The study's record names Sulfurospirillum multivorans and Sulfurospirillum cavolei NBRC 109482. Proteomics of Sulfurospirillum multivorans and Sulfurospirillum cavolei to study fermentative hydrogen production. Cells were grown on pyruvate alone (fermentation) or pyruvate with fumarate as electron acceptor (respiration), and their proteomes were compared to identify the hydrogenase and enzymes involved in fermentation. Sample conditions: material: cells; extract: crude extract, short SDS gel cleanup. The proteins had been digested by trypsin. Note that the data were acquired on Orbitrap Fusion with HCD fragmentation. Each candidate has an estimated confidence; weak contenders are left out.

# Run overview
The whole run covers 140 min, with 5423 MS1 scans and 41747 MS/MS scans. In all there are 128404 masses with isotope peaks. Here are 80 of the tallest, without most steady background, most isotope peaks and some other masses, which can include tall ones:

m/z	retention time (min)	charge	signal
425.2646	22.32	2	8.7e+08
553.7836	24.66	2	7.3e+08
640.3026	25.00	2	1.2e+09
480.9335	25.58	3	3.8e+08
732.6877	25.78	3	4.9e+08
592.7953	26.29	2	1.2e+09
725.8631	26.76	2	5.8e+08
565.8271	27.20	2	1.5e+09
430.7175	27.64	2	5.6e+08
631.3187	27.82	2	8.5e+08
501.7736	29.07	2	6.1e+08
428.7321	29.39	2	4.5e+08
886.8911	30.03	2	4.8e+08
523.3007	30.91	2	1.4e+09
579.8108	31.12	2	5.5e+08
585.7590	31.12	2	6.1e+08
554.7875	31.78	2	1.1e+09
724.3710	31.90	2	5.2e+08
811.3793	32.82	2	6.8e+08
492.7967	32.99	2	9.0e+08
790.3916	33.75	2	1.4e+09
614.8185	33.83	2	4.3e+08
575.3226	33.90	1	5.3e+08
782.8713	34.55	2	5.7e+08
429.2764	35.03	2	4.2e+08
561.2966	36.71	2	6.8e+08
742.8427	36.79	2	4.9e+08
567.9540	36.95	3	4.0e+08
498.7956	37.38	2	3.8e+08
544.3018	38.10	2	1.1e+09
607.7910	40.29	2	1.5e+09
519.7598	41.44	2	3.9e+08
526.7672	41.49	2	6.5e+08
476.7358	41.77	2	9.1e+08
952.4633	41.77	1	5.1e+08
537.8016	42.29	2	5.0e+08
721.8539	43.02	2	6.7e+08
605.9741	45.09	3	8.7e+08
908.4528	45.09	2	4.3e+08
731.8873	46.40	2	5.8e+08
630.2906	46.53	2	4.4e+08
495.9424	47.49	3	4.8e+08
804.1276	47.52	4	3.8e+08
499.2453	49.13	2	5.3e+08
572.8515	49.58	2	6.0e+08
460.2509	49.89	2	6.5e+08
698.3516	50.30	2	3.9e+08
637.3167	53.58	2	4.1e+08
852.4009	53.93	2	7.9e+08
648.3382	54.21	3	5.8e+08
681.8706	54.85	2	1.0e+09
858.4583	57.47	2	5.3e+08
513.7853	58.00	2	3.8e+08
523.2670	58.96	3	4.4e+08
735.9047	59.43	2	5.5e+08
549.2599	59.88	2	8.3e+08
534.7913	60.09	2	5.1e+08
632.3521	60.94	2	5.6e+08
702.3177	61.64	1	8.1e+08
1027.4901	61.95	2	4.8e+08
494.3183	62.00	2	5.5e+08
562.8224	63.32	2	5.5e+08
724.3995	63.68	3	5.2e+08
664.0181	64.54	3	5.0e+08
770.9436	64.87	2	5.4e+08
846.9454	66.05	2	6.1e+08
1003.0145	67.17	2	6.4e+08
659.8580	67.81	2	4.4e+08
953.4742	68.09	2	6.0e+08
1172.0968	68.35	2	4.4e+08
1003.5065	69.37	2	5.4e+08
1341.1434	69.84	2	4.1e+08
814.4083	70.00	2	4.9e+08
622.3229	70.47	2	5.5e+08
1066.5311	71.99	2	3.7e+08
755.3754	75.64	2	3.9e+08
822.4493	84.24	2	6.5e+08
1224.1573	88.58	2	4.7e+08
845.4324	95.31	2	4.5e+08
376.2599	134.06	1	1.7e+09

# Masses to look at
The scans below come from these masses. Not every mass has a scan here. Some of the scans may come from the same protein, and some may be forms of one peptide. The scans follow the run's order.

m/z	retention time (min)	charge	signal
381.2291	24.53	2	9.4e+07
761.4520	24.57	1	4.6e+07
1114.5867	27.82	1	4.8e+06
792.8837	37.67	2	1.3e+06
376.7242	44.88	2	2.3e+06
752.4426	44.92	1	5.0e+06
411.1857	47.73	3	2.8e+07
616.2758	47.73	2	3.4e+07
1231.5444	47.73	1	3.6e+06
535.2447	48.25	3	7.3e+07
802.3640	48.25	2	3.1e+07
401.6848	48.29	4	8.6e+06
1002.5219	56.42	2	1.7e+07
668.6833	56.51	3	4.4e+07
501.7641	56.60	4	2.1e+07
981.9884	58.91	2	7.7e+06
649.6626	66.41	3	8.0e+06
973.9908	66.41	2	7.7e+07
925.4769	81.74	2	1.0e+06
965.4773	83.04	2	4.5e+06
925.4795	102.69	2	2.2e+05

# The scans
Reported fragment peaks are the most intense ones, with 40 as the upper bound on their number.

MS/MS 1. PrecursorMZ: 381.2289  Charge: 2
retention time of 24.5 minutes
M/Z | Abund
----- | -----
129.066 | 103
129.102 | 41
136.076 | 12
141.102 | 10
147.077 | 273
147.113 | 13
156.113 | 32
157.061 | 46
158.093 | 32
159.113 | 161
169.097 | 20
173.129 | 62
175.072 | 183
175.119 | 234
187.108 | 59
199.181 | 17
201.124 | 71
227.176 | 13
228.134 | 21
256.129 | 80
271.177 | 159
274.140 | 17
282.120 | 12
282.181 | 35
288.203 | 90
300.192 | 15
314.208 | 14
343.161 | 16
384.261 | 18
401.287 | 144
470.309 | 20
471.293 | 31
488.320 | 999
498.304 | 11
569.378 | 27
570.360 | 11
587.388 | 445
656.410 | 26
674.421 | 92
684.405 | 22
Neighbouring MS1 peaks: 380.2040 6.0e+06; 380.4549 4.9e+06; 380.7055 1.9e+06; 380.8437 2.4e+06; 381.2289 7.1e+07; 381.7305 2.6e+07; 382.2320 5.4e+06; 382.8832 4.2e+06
Interpretation: SSVSIIR, 0.99
Protein: Hydrogenase-4 component G, large subunit (hyfG, A0AA86ANG5)
Peak assignments: 175.119 (y1), 288.203 (y2), 401.287 (y3), 488.320 (y4), 587.388 (y5), 674.421 (y6), 175.072 (b2), 274.140 (b3), 158.093 (y1-NH3), 271.177 (y2-NH3), 384.261 (y3-NH3), 470.309 (y4-H2O), 471.293 (y4-NH3), 569.378 (y5-H2O), 570.360 (y5-NH3), 656.410 (y6-H2O), 157.061 (b2-H2O), 256.129 (b3-H2O), 343.161 (b4-H2O), 147.077 (a2), 159.113 (internal-SV-CO), 169.097 (internal-SV-H2O), 173.129 (internal-SI-CO), 187.108 (internal-SV), 199.181 (internal-II-CO), 201.124 (internal-SI), 227.176 (internal-II), 282.181 (internal-VSI-H2O), 300.192 (internal-VSI), 314.208 (internal-SII)

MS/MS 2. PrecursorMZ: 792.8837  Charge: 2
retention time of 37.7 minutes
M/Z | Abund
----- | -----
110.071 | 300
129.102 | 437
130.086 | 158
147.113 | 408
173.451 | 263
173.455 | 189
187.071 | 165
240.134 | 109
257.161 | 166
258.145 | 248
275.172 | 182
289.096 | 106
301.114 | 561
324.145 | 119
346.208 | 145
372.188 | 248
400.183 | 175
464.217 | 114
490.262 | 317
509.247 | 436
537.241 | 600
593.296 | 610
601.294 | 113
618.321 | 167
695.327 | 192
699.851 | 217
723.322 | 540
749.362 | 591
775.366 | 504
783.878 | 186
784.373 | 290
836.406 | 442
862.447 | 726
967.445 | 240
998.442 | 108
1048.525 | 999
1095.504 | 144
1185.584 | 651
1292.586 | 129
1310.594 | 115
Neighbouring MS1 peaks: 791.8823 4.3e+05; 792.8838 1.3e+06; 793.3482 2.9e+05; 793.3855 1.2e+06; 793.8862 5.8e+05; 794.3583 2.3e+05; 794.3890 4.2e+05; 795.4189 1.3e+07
Interpretation: GENVHWIMQGSAQK, 0.99
Protein: Hydrogenase-4 component G, large subunit (hyfG, A0AA86ANG5)
Peak assignments: 147.113 (y1), 275.172 (y2), 346.208 (y3), 490.262 (y5), 618.321 (y6), 749.362 (y7), 862.447 (y8), 1048.525 (y9), 1185.584 (y10), 593.296 (y10++), 699.851 (y12++), 187.071 (b2), 301.114 (b3), 400.183 (b4), 537.241 (b5), 723.322 (b6), 836.406 (b7), 967.445 (b8), 1095.504 (b9), 1310.594 (b12), 129.102 (y1-H2O), 130.086 (y1-NH3), 257.161 (y2-H2O), 258.145 (y2-NH3), 601.294 (y6-NH3), 1292.586 (b12-H2O), 372.188 (a4), 509.247 (a5), 695.327 (a6), 783.878 (parent-H2O++), 784.373 (parent-NH3++), 324.145 (internal-HW), 110.071 (imm(H))

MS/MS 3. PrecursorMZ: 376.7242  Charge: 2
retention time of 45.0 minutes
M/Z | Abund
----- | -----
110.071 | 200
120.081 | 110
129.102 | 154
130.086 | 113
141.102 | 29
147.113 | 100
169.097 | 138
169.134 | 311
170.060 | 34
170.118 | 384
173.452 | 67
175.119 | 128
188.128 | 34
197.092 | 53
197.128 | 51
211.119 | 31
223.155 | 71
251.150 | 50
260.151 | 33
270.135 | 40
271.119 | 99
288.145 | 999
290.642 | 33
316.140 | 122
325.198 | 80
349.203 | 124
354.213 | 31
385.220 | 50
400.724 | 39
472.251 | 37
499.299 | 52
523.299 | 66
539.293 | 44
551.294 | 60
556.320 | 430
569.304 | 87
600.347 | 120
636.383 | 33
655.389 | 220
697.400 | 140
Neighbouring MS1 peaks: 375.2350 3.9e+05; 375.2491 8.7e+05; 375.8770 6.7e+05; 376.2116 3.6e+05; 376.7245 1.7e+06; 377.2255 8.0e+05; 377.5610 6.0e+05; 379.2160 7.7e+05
Interpretation: PVGPNIR, 0.98
Protein: Hydrogenase-4 component G, large subunit (hyfG, A0AA86ANG5)
Peak assignments: 175.119 (y1), 499.299 (y4), 556.320 (y5), 655.389 (y6), 197.128 (b2), 385.220 (y3-NH3), 539.293 (y5-NH3), 169.134 (a2)

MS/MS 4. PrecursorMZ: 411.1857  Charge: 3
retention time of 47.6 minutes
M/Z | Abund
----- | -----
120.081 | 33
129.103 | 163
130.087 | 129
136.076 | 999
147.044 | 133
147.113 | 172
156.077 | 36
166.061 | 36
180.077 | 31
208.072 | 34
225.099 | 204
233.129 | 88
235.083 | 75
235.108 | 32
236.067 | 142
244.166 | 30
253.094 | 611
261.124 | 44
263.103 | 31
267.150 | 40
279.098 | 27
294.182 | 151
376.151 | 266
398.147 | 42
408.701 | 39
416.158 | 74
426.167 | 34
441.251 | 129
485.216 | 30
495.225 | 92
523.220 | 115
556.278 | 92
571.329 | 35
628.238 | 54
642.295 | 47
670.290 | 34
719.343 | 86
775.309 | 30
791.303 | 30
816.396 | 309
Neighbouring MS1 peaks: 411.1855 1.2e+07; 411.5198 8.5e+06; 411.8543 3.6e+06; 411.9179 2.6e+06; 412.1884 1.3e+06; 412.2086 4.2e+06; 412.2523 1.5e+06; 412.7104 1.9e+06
Interpretation: YDHPYDFFK, 0.99
Protein: Hydrogenase-4 component G, large subunit (hyfG, A0AA86ANG5)
Peak assignments: 147.113 (y1), 294.182 (y2), 441.251 (y3), 556.278 (y4), 719.343 (y5), 816.396 (y6), 408.701 (y6++), 279.098 (b2), 416.158 (b3), 791.303 (b6), 129.103 (y1-H2O), 130.087 (y1-NH3), 398.147 (b3-H2O), 225.099 (internal-DH-CO), 233.129 (internal-PY-CO), 235.108 (internal-DF-CO), 253.094 (internal-DH), 261.124 (internal-PY), 263.103 (internal-DF), 376.151 (internal-PYD), 426.167 (internal-YDF), 523.220 (internal-PYDF), 670.290 (internal-PYDFF), 120.081 (imm(F)), 136.076 (imm(Y))

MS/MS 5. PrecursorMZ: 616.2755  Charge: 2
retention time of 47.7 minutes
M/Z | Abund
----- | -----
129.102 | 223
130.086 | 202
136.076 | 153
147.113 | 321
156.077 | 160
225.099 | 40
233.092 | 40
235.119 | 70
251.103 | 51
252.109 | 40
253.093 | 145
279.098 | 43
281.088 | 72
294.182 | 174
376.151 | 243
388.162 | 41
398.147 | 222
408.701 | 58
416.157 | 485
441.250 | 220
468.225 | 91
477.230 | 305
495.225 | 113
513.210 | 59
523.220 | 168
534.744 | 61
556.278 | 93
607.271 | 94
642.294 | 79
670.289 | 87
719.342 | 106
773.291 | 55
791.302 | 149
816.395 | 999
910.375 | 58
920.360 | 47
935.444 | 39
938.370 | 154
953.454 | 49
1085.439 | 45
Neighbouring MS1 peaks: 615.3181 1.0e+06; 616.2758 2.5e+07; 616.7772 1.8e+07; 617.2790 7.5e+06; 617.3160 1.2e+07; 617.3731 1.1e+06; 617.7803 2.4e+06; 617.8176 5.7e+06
The same neutral mass as scan 4, in a different charge state and at about the same time. Recurring here: that scan's b6, y1, y2, y3, y4, y5, y6 and y6++.
Interpretation: YDHPYDFFK, 0.99
Protein: Hydrogenase-4 component G, large subunit (hyfG, A0AA86ANG5)
Peak assignments: 147.113 (y1), 294.182 (y2), 441.250 (y3), 556.278 (y4), 719.342 (y5), 816.395 (y6), 408.701 (y6++), 953.454 (y7), 477.230 (y7++), 534.744 (y8++), 279.098 (b2), 416.157 (b3), 513.210 (b4), 791.302 (b6), 938.370 (b7), 1085.439 (b8), 129.102 (y1-H2O), 130.086 (y1-NH3), 935.444 (y7-H2O), 468.225 (y7-H2O++), 398.147 (b3-H2O), 773.291 (b6-H2O), 920.360 (b7-H2O), 251.103 (a2), 388.162 (a3), 910.375 (a7), 607.271 (parent-H2O++), 225.099 (internal-DH-CO), 235.119 (internal-HP), 253.093 (internal-DH), 376.151 (internal-PYD), 523.220 (internal-PYDF), 670.289 (internal-PYDFF), 136.076 (imm(Y))

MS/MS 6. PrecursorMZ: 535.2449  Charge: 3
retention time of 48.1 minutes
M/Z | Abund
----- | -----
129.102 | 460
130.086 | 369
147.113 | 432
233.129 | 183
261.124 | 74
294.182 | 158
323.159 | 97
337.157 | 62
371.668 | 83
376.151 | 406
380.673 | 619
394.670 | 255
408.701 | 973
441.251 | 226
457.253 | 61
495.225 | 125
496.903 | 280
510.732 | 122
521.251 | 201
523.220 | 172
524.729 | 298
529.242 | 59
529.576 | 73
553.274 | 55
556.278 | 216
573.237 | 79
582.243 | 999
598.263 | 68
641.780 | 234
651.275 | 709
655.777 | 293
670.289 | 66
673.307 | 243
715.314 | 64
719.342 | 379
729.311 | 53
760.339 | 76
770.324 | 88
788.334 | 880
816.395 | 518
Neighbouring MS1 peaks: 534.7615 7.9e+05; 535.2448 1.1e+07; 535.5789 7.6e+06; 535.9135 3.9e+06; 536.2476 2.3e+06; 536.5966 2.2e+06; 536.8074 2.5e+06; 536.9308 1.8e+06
Compared with scan 5, this peptide measures about 372.18 Da heavier. The peaks in common include that scan's y1, y2, y3, y4, y5, y6 and y6++. Shifted by that mass: scan 5's b2 to 651.275 (b5 here), b3 to 788.334 (b6 here).
Interpretation: DTRYDHPYDFFK, 0.99
Protein: Hydrogenase-4 component G, large subunit (hyfG, A0AA86ANG5)
Peak assignments: 147.113 (y1), 294.182 (y2), 441.251 (y3), 556.278 (y4), 719.342 (y5), 816.395 (y6), 408.701 (y6++), 496.903 (y11+++), 651.275 (b5), 788.334 (b6), 394.670 (b6++), 524.729 (b8++), 582.243 (b9++), 655.777 (b10++), 729.311 (b11++), 129.102 (y1-H2O), 130.086 (y1-NH3), 770.324 (b6-H2O), 573.237 (b9-H2O++), 760.339 (a6), 529.242 (parent-H2O+++), 529.576 (parent-NH3+++), 233.129 (internal-PY-CO), 261.124 (internal-PY), 376.151 (internal-PYD), 523.220 (internal-PYDF), 670.289 (internal-PYDFF)

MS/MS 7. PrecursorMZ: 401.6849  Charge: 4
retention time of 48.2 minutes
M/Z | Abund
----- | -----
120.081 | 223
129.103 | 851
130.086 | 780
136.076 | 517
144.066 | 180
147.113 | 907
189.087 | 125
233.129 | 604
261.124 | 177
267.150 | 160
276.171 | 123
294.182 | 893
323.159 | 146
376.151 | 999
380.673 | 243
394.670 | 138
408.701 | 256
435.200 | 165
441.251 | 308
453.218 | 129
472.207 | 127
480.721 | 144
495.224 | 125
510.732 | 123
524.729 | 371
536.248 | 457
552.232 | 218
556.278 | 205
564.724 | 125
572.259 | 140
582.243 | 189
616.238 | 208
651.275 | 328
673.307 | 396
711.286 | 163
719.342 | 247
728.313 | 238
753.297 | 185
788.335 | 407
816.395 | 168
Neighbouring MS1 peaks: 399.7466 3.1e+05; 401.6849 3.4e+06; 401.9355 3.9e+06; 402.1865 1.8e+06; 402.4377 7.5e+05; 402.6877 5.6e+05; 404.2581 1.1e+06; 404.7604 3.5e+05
Same neutral mass as scan 6, in a different charge state and at about the same time. Shared peaks include scan 6's b9++, y1, y2, y3, y4, y5, y6 and y6++.
Interpretation: DTRYDHPYDFFK, 0.99
Protein: Hydrogenase-4 component G, large subunit (hyfG, A0AA86ANG5)
Peak assignments: 147.113 (y1), 294.182 (y2), 441.251 (y3), 556.278 (y4), 719.342 (y5), 816.395 (y6), 408.701 (y6++), 536.248 (b4), 651.275 (b5), 788.335 (b6), 394.670 (b6++), 524.729 (b8++), 582.243 (b9++), 129.103 (y1-H2O), 130.086 (y1-NH3), 276.171 (y2-H2O), 189.087 (a2), 233.129 (internal-PY-CO), 261.124 (internal-PY), 376.151 (internal-PYD), 435.200 (internal-RYD), 572.259 (internal-RYDH), 120.081 (imm(F)), 136.076 (imm(Y))

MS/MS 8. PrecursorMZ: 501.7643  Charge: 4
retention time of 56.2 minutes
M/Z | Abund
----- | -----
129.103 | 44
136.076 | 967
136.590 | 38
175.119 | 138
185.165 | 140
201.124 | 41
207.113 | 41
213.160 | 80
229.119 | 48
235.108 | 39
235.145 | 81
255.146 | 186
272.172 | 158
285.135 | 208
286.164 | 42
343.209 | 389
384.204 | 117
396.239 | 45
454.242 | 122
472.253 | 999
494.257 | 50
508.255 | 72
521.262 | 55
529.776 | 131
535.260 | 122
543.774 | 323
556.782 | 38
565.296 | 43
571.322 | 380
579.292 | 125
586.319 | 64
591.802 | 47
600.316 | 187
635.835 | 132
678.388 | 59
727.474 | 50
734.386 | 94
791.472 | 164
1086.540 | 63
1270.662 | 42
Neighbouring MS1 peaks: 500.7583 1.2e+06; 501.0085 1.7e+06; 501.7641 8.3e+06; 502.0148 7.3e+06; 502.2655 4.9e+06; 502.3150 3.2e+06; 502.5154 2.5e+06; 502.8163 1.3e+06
Interpretation: FHVKPENYALAYVEAPR, 0.99
Protein: Hydrogenase-4 component G, large subunit (hyfG, A0AA86ANG5)
Peak assignments: 175.119 (y1), 272.172 (y2), 136.590 (y2++), 343.209 (y3), 472.253 (y4), 571.322 (y5), 286.164 (y5++), 734.386 (y6), 285.135 (b2), 384.204 (b3), 508.255 (b8++), 1086.540 (b9), 543.774 (b9++), 600.316 (b10++), 1270.662 (b11), 635.835 (b11++), 255.146 (y2-NH3), 454.242 (y4-H2O), 535.260 (b9-NH3++), 591.802 (b10-NH3++), 201.124 (internal-VE-CO), 207.113 (internal-YA-CO), 229.119 (internal-VE), 235.108 (internal-YA), 136.076 (imm(Y))

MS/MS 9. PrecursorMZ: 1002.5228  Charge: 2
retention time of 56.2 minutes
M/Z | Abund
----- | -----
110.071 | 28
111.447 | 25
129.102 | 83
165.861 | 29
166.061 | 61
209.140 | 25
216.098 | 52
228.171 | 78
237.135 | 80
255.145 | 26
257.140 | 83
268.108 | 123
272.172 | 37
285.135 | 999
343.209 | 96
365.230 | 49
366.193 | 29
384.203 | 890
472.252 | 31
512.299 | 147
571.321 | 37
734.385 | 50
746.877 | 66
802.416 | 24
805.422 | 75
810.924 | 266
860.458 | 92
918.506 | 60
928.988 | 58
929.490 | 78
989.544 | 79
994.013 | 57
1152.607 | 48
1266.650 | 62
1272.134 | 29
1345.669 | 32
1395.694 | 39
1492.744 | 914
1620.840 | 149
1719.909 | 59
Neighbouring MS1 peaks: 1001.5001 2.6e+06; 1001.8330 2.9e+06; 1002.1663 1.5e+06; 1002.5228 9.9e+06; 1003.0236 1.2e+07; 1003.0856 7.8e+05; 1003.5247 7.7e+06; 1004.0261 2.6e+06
Same neutral mass as scan 8, in a different charge state and at about the same time. Shared peaks include scan 8's b2, b3, y2, y3, y4, y5 and y6.
Interpretation: FHVKPENYALAYVEAPR, 0.99
Protein: Hydrogenase-4 component G, large subunit (hyfG, A0AA86ANG5)
Peak assignments: 272.172 (y2), 343.209 (y3), 472.252 (y4), 571.321 (y5), 734.385 (y6), 805.422 (y7), 918.506 (y8), 989.544 (y9), 1152.607 (y10), 1266.650 (y11), 1395.694 (y12), 1492.744 (y13), 746.877 (y13++), 1620.840 (y14), 810.924 (y14++), 1719.909 (y15), 860.458 (y15++), 928.988 (y16++), 285.135 (b2), 384.203 (b3), 512.299 (b4), 255.145 (y2-NH3), 802.416 (y14-NH3++), 366.193 (b3-H2O), 257.140 (a2), 994.013 (parent-NH3++), 209.140 (internal-HV-CO), 228.171 (internal-VK), 237.135 (internal-HV), 365.230 (internal-HVK), 110.071 (imm(H)), 929.490 (y16++ 13C)

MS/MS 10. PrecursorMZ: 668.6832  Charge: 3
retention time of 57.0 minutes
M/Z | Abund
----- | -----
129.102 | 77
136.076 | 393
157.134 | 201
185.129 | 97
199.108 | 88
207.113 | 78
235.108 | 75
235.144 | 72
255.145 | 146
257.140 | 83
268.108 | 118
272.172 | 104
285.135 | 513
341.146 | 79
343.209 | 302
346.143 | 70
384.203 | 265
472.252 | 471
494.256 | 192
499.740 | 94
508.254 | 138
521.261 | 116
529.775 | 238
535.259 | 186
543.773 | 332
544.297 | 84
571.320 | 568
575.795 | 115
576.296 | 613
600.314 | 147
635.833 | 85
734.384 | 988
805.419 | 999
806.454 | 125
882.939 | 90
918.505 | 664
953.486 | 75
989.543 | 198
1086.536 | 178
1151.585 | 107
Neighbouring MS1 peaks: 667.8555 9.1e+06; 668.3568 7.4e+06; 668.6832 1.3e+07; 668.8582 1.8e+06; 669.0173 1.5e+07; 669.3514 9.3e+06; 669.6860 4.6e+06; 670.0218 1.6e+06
Same neutral mass as scan 8, at another charge. The peaks in common include scan 8's b9++, b10++, b11++, y2, y3, y4, y5 and y6.
Interpretation: FHVKPENYALAYVEAPR, 0.99
Protein: Hydrogenase-4 component G, large subunit (hyfG, A0AA86ANG5)
Peak assignments: 272.172 (y2), 343.209 (y3), 472.252 (y4), 571.320 (y5), 734.384 (y6), 805.419 (y7), 918.505 (y8), 989.543 (y9), 285.135 (b2), 384.203 (b3), 508.254 (b8++), 1086.536 (b9), 543.773 (b9++), 600.314 (b10++), 635.833 (b11++), 255.145 (y2-NH3), 499.740 (b8-NH3++), 535.259 (b9-NH3++), 257.140 (a2), 157.134 (internal-AL-CO), 185.129 (internal-AL), 207.113 (internal-YA-CO), 235.108 (internal-YA), 341.146 (internal-PEN), 136.076 (imm(Y))

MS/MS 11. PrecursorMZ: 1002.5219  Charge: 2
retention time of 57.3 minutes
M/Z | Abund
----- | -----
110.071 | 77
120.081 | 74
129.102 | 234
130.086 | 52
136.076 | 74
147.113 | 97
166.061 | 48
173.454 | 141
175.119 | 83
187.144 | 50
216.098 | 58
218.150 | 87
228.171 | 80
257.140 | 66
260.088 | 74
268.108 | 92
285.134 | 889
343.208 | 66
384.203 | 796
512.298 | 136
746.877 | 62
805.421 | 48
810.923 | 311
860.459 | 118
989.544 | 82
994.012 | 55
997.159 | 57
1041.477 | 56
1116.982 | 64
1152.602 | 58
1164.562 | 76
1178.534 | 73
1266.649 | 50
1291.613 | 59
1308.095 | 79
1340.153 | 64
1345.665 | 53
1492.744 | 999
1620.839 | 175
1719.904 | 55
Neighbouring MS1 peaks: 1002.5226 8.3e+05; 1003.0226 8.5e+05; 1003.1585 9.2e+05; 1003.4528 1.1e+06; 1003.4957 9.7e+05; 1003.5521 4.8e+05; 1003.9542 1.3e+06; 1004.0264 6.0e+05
Same neutral mass as scan 8, at another charge. Shared peaks include scan 8's b2, b3, y1 and y3.
Interpretation: FHVKPENYALAYVEAPR, 0.99
Protein: Hydrogenase-4 component G, large subunit (hyfG, A0AA86ANG5)
Peak assignments: 175.119 (y1), 343.208 (y3), 805.421 (y7), 989.544 (y9), 1152.602 (y10), 1266.649 (y11), 1492.744 (y13), 746.877 (y13++), 1620.839 (y14), 810.923 (y14++), 1719.904 (y15), 860.459 (y15++), 285.134 (b2), 384.203 (b3), 512.298 (b4), 257.140 (a2), 994.012 (parent-NH3++), 228.171 (internal-VK), 110.071 (imm(H)), 120.081 (imm(F)), 136.076 (imm(Y))
Probable co-eluting peptide: EAKPHNSESALPEVNILHTTYDDLDAK [z=3] - 147.113 (y1), 218.150 (y2), 1041.477 (y9), 1164.562 (b11), 1178.534 (y10), 1291.613 (y11)

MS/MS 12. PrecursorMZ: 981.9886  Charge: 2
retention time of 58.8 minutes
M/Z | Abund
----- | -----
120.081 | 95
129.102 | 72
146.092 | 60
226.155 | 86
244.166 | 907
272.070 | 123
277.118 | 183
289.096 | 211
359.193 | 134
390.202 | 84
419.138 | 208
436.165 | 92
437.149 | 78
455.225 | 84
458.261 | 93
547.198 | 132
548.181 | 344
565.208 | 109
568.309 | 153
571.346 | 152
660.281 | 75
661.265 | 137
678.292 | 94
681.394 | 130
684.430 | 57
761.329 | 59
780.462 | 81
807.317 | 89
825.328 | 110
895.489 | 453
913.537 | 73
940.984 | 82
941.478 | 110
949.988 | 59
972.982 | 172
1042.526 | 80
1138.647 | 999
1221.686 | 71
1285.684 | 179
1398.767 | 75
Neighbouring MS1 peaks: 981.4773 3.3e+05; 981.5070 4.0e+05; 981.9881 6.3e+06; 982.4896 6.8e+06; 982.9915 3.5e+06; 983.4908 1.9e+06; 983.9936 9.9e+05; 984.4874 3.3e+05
Interpretation: QC(cam)FELM(ox)PQTQIIVDPK, 0.99
Protein: Hydrogenase-4 component G, large subunit (hyfG, A0AA86ANG5)
Peak assignments: 244.166 (y2), 359.193 (y3), 458.261 (y4), 571.346 (y5), 684.430 (y6), 913.537 (y8), 1138.647 (y10), 1285.684 (y11), 1398.767 (y12), 289.096 (b2), 436.165 (b3), 565.208 (b4), 678.292 (b5), 825.328 (b6), 129.102 (y1-H2O), 226.155 (y2-H2O), 1221.686 (y11-CH4SO), 272.070 (b2-NH3), 419.138 (b3-NH3), 547.198 (b4-H2O), 548.181 (b4-NH3), 660.281 (b5-H2O), 661.265 (b5-NH3), 761.329 (b6-CH4SO), 807.317 (b6-H2O), 949.988 (parent-CH4SO++), 972.982 (parent-H2O++), 277.118 (internal-FE), 390.202 (internal-FEL), 437.149 (internal-C(cam)FE), 455.225 (internal-PQTQ), 568.309 (internal-PQTQI), 681.394 (internal-PQTQII), 120.081 (imm(F))

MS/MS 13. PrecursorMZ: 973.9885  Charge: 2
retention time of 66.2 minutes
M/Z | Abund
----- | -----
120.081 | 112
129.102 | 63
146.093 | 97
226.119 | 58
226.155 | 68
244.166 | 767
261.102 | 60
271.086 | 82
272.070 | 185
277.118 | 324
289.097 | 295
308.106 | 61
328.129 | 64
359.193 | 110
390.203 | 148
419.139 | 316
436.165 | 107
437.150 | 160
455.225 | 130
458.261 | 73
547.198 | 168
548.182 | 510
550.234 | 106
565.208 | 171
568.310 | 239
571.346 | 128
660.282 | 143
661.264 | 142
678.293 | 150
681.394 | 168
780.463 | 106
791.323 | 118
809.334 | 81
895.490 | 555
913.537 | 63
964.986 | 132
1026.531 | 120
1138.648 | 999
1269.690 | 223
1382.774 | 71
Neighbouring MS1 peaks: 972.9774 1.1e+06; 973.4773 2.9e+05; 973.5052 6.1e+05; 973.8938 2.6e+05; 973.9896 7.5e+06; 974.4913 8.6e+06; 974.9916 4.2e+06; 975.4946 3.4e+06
Compared with scan 12, the neutral mass is about 16.00 Da lighter. Shared peaks include scan 12's b4, b5, y2, y3, y4, y5, y8 and y10. Moved by the same mass: scan 12's b6 to 809.334, y11 to 1269.690, y12 to 1382.774.
Interpretation: QC(cam)FELMPQTQIIVDPK, 0.99
Protein: Hydrogenase-4 component G, large subunit (hyfG, A0AA86ANG5)
Peak assignments: 244.166 (y2), 359.193 (y3), 458.261 (y4), 571.346 (y5), 913.537 (y8), 1138.648 (y10), 1269.690 (y11), 1382.774 (y12), 289.097 (b2), 436.165 (b3), 565.208 (b4), 678.293 (b5), 809.334 (b6), 129.102 (y1-H2O), 226.155 (y2-H2O), 271.086 (b2-H2O), 272.070 (b2-NH3), 419.139 (b3-NH3), 547.198 (b4-H2O), 548.182 (b4-NH3), 660.282 (b5-H2O), 661.264 (b5-NH3), 791.323 (b6-H2O), 261.102 (a2), 964.986 (parent-H2O++), 226.119 (internal-PQ), 277.118 (internal-FE), 308.106 (internal-C(cam)F), 390.203 (internal-FEL), 437.150 (internal-C(cam)FE), 455.225 (internal-PQTQ), 550.234 (internal-C(cam)FEL), 568.310 (internal-PQTQI), 681.394 (internal-PQTQII), 120.081 (imm(F))

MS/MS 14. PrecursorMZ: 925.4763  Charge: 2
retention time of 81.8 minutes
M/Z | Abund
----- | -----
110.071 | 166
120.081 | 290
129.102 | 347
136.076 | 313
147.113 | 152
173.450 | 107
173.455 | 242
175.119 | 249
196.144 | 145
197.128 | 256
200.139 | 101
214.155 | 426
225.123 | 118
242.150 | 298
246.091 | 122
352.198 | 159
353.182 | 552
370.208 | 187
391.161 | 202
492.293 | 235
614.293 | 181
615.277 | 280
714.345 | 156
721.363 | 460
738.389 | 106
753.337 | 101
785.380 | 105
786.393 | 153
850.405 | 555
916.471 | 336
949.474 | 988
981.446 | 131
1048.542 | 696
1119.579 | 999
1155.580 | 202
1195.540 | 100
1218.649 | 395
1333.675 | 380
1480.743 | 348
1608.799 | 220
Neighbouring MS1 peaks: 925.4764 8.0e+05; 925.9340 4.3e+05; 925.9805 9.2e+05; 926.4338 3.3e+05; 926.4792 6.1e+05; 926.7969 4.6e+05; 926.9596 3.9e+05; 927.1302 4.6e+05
Interpretation: QIQFDVAVVEGGDVFAR, 0.99
Protein: Hydrogenase-4 component G, large subunit (hyfG, A0AA86ANG5)
Peak assignments: 175.119 (y1), 492.293 (y4), 721.363 (y7), 850.405 (y8), 949.474 (y9), 1048.542 (y10), 1119.579 (y11), 1218.649 (y12), 1333.675 (y13), 1480.743 (y14), 1608.799 (y15), 242.150 (b2), 370.208 (b3), 225.123 (b2-NH3), 352.198 (b3-H2O), 353.182 (b3-NH3), 614.293 (b5-H2O), 615.277 (b5-NH3), 714.345 (b6-NH3), 785.380 (b7-NH3), 214.155 (a2), 916.471 (parent-H2O++), 391.161 (internal-QFD), 120.081 (imm(F))

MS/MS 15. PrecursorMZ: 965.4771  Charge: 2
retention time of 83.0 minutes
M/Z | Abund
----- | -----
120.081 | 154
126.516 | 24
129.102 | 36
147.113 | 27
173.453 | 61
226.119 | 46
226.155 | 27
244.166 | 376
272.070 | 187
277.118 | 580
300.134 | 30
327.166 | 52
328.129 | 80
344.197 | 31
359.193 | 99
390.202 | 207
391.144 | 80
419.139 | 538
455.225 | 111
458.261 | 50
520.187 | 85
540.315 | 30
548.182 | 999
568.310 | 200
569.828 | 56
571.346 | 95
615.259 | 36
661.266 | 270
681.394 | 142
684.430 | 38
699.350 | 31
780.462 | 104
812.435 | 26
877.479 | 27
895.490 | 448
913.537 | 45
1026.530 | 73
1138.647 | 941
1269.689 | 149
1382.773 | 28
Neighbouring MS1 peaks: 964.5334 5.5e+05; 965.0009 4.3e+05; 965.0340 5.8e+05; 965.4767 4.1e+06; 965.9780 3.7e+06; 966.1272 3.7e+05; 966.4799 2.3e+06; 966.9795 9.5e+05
Against scan 13, this peptide measures about 17.02 Da lighter. Shared peaks include that scan's y2, y3, y4, y5, y8, y10, y11 and y12. Shifted by that mass: that scan's b2 to 272.070, b3 to 419.139, b4 to 548.182, b5 to 661.266.
Interpretation: (pyro)-QC(cam)FELMPQTQIIVDPK, 0.99
Protein: Hydrogenase-4 component G, large subunit (hyfG, A0AA86ANG5)
Peak assignments: 147.113 (y1), 244.166 (y2), 359.193 (y3), 458.261 (y4), 571.346 (y5), 684.430 (y6), 913.537 (y8), 1138.647 (y10), 569.828 (y10++), 1269.689 (y11), 1382.773 (y12), 272.070 (b2), 419.139 (b3), 548.182 (b4), 661.266 (b5), 129.102 (y1-H2O), 226.155 (y2-H2O), 391.144 (a3), 520.187 (a4), 226.119 (internal-PQ), 277.118 (internal-FE), 327.166 (internal-PQT), 390.202 (internal-FEL), 455.225 (internal-PQTQ), 568.310 (internal-PQTQI), 681.394 (internal-PQTQII), 120.081 (imm(F))

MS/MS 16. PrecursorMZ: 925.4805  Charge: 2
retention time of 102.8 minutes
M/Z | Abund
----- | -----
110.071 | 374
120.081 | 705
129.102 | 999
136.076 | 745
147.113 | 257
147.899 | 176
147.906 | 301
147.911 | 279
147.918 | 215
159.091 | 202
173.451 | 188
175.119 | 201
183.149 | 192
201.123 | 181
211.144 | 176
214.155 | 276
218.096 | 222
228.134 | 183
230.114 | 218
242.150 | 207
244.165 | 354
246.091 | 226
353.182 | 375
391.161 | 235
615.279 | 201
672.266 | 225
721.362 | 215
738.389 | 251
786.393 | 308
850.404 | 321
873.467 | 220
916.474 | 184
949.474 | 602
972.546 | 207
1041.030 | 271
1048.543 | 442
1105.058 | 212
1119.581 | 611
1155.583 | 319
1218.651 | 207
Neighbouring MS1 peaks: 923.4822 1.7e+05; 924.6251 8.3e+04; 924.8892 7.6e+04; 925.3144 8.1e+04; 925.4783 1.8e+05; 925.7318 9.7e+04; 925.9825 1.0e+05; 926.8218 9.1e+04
Same precursor as scan 14, but 21 min later. Recurring here: scan 14's b2, y1, y7, y8, y9, y10, y11 and y12.
Interpretation: QIQFDVAVVEGGDVFAR, 0.99
Protein: Hydrogenase-4 component G, large subunit (hyfG, A0AA86ANG5)
Peak assignments: 175.119 (y1), 721.362 (y7), 850.404 (y8), 949.474 (y9), 1048.543 (y10), 1119.581 (y11), 1218.651 (y12), 242.150 (b2), 353.182 (b3-NH3), 615.279 (b5-NH3), 214.155 (a2), 916.474 (parent-H2O++), 391.161 (internal-QFD), 120.081 (imm(F))

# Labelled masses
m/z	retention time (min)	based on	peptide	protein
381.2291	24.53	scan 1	SSVSIIR	hyfG
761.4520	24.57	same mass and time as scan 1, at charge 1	SSVSIIR	hyfG
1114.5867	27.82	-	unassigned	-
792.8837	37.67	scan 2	GENVHWIMQGSAQK	hyfG
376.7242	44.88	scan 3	PVGPNIR	hyfG
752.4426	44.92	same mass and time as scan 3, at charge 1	PVGPNIR	hyfG
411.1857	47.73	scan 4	YDHPYDFFK	hyfG
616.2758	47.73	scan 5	YDHPYDFFK	hyfG
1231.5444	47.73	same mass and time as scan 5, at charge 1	YDHPYDFFK	hyfG
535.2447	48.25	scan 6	DTRYDHPYDFFK	hyfG
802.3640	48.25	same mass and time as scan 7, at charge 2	DTRYDHPYDFFK	hyfG
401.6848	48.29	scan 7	DTRYDHPYDFFK	hyfG
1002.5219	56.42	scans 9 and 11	FHVKPENYALAYVEAPR	hyfG
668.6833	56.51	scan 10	FHVKPENYALAYVEAPR	hyfG
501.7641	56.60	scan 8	FHVKPENYALAYVEAPR	hyfG
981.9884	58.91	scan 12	QC(cam)FELM(ox)PQTQIIVDPK	hyfG
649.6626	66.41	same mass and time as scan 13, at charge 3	QC(cam)FELMPQTQIIVDPK	hyfG
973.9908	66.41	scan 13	QC(cam)FELMPQTQIIVDPK	hyfG
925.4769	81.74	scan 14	QIQFDVAVVEGGDVFAR	hyfG
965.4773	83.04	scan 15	(pyro)-QC(cam)FELMPQTQIIVDPK	hyfG
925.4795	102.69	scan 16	QIQFDVAVVEGGDVFAR	hyfG

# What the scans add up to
- Scans 1, 2, 3, 4, 5, 6, 7, 8, 9, 10, 11, 12, 13, 14, 15 and 16: 8 peptides of Hydrogenase-4 component G, large subunit (hyfG, A0AA86ANG5). These scans cover residues 395-401, 408-436 and 446-499 of its 579 residues.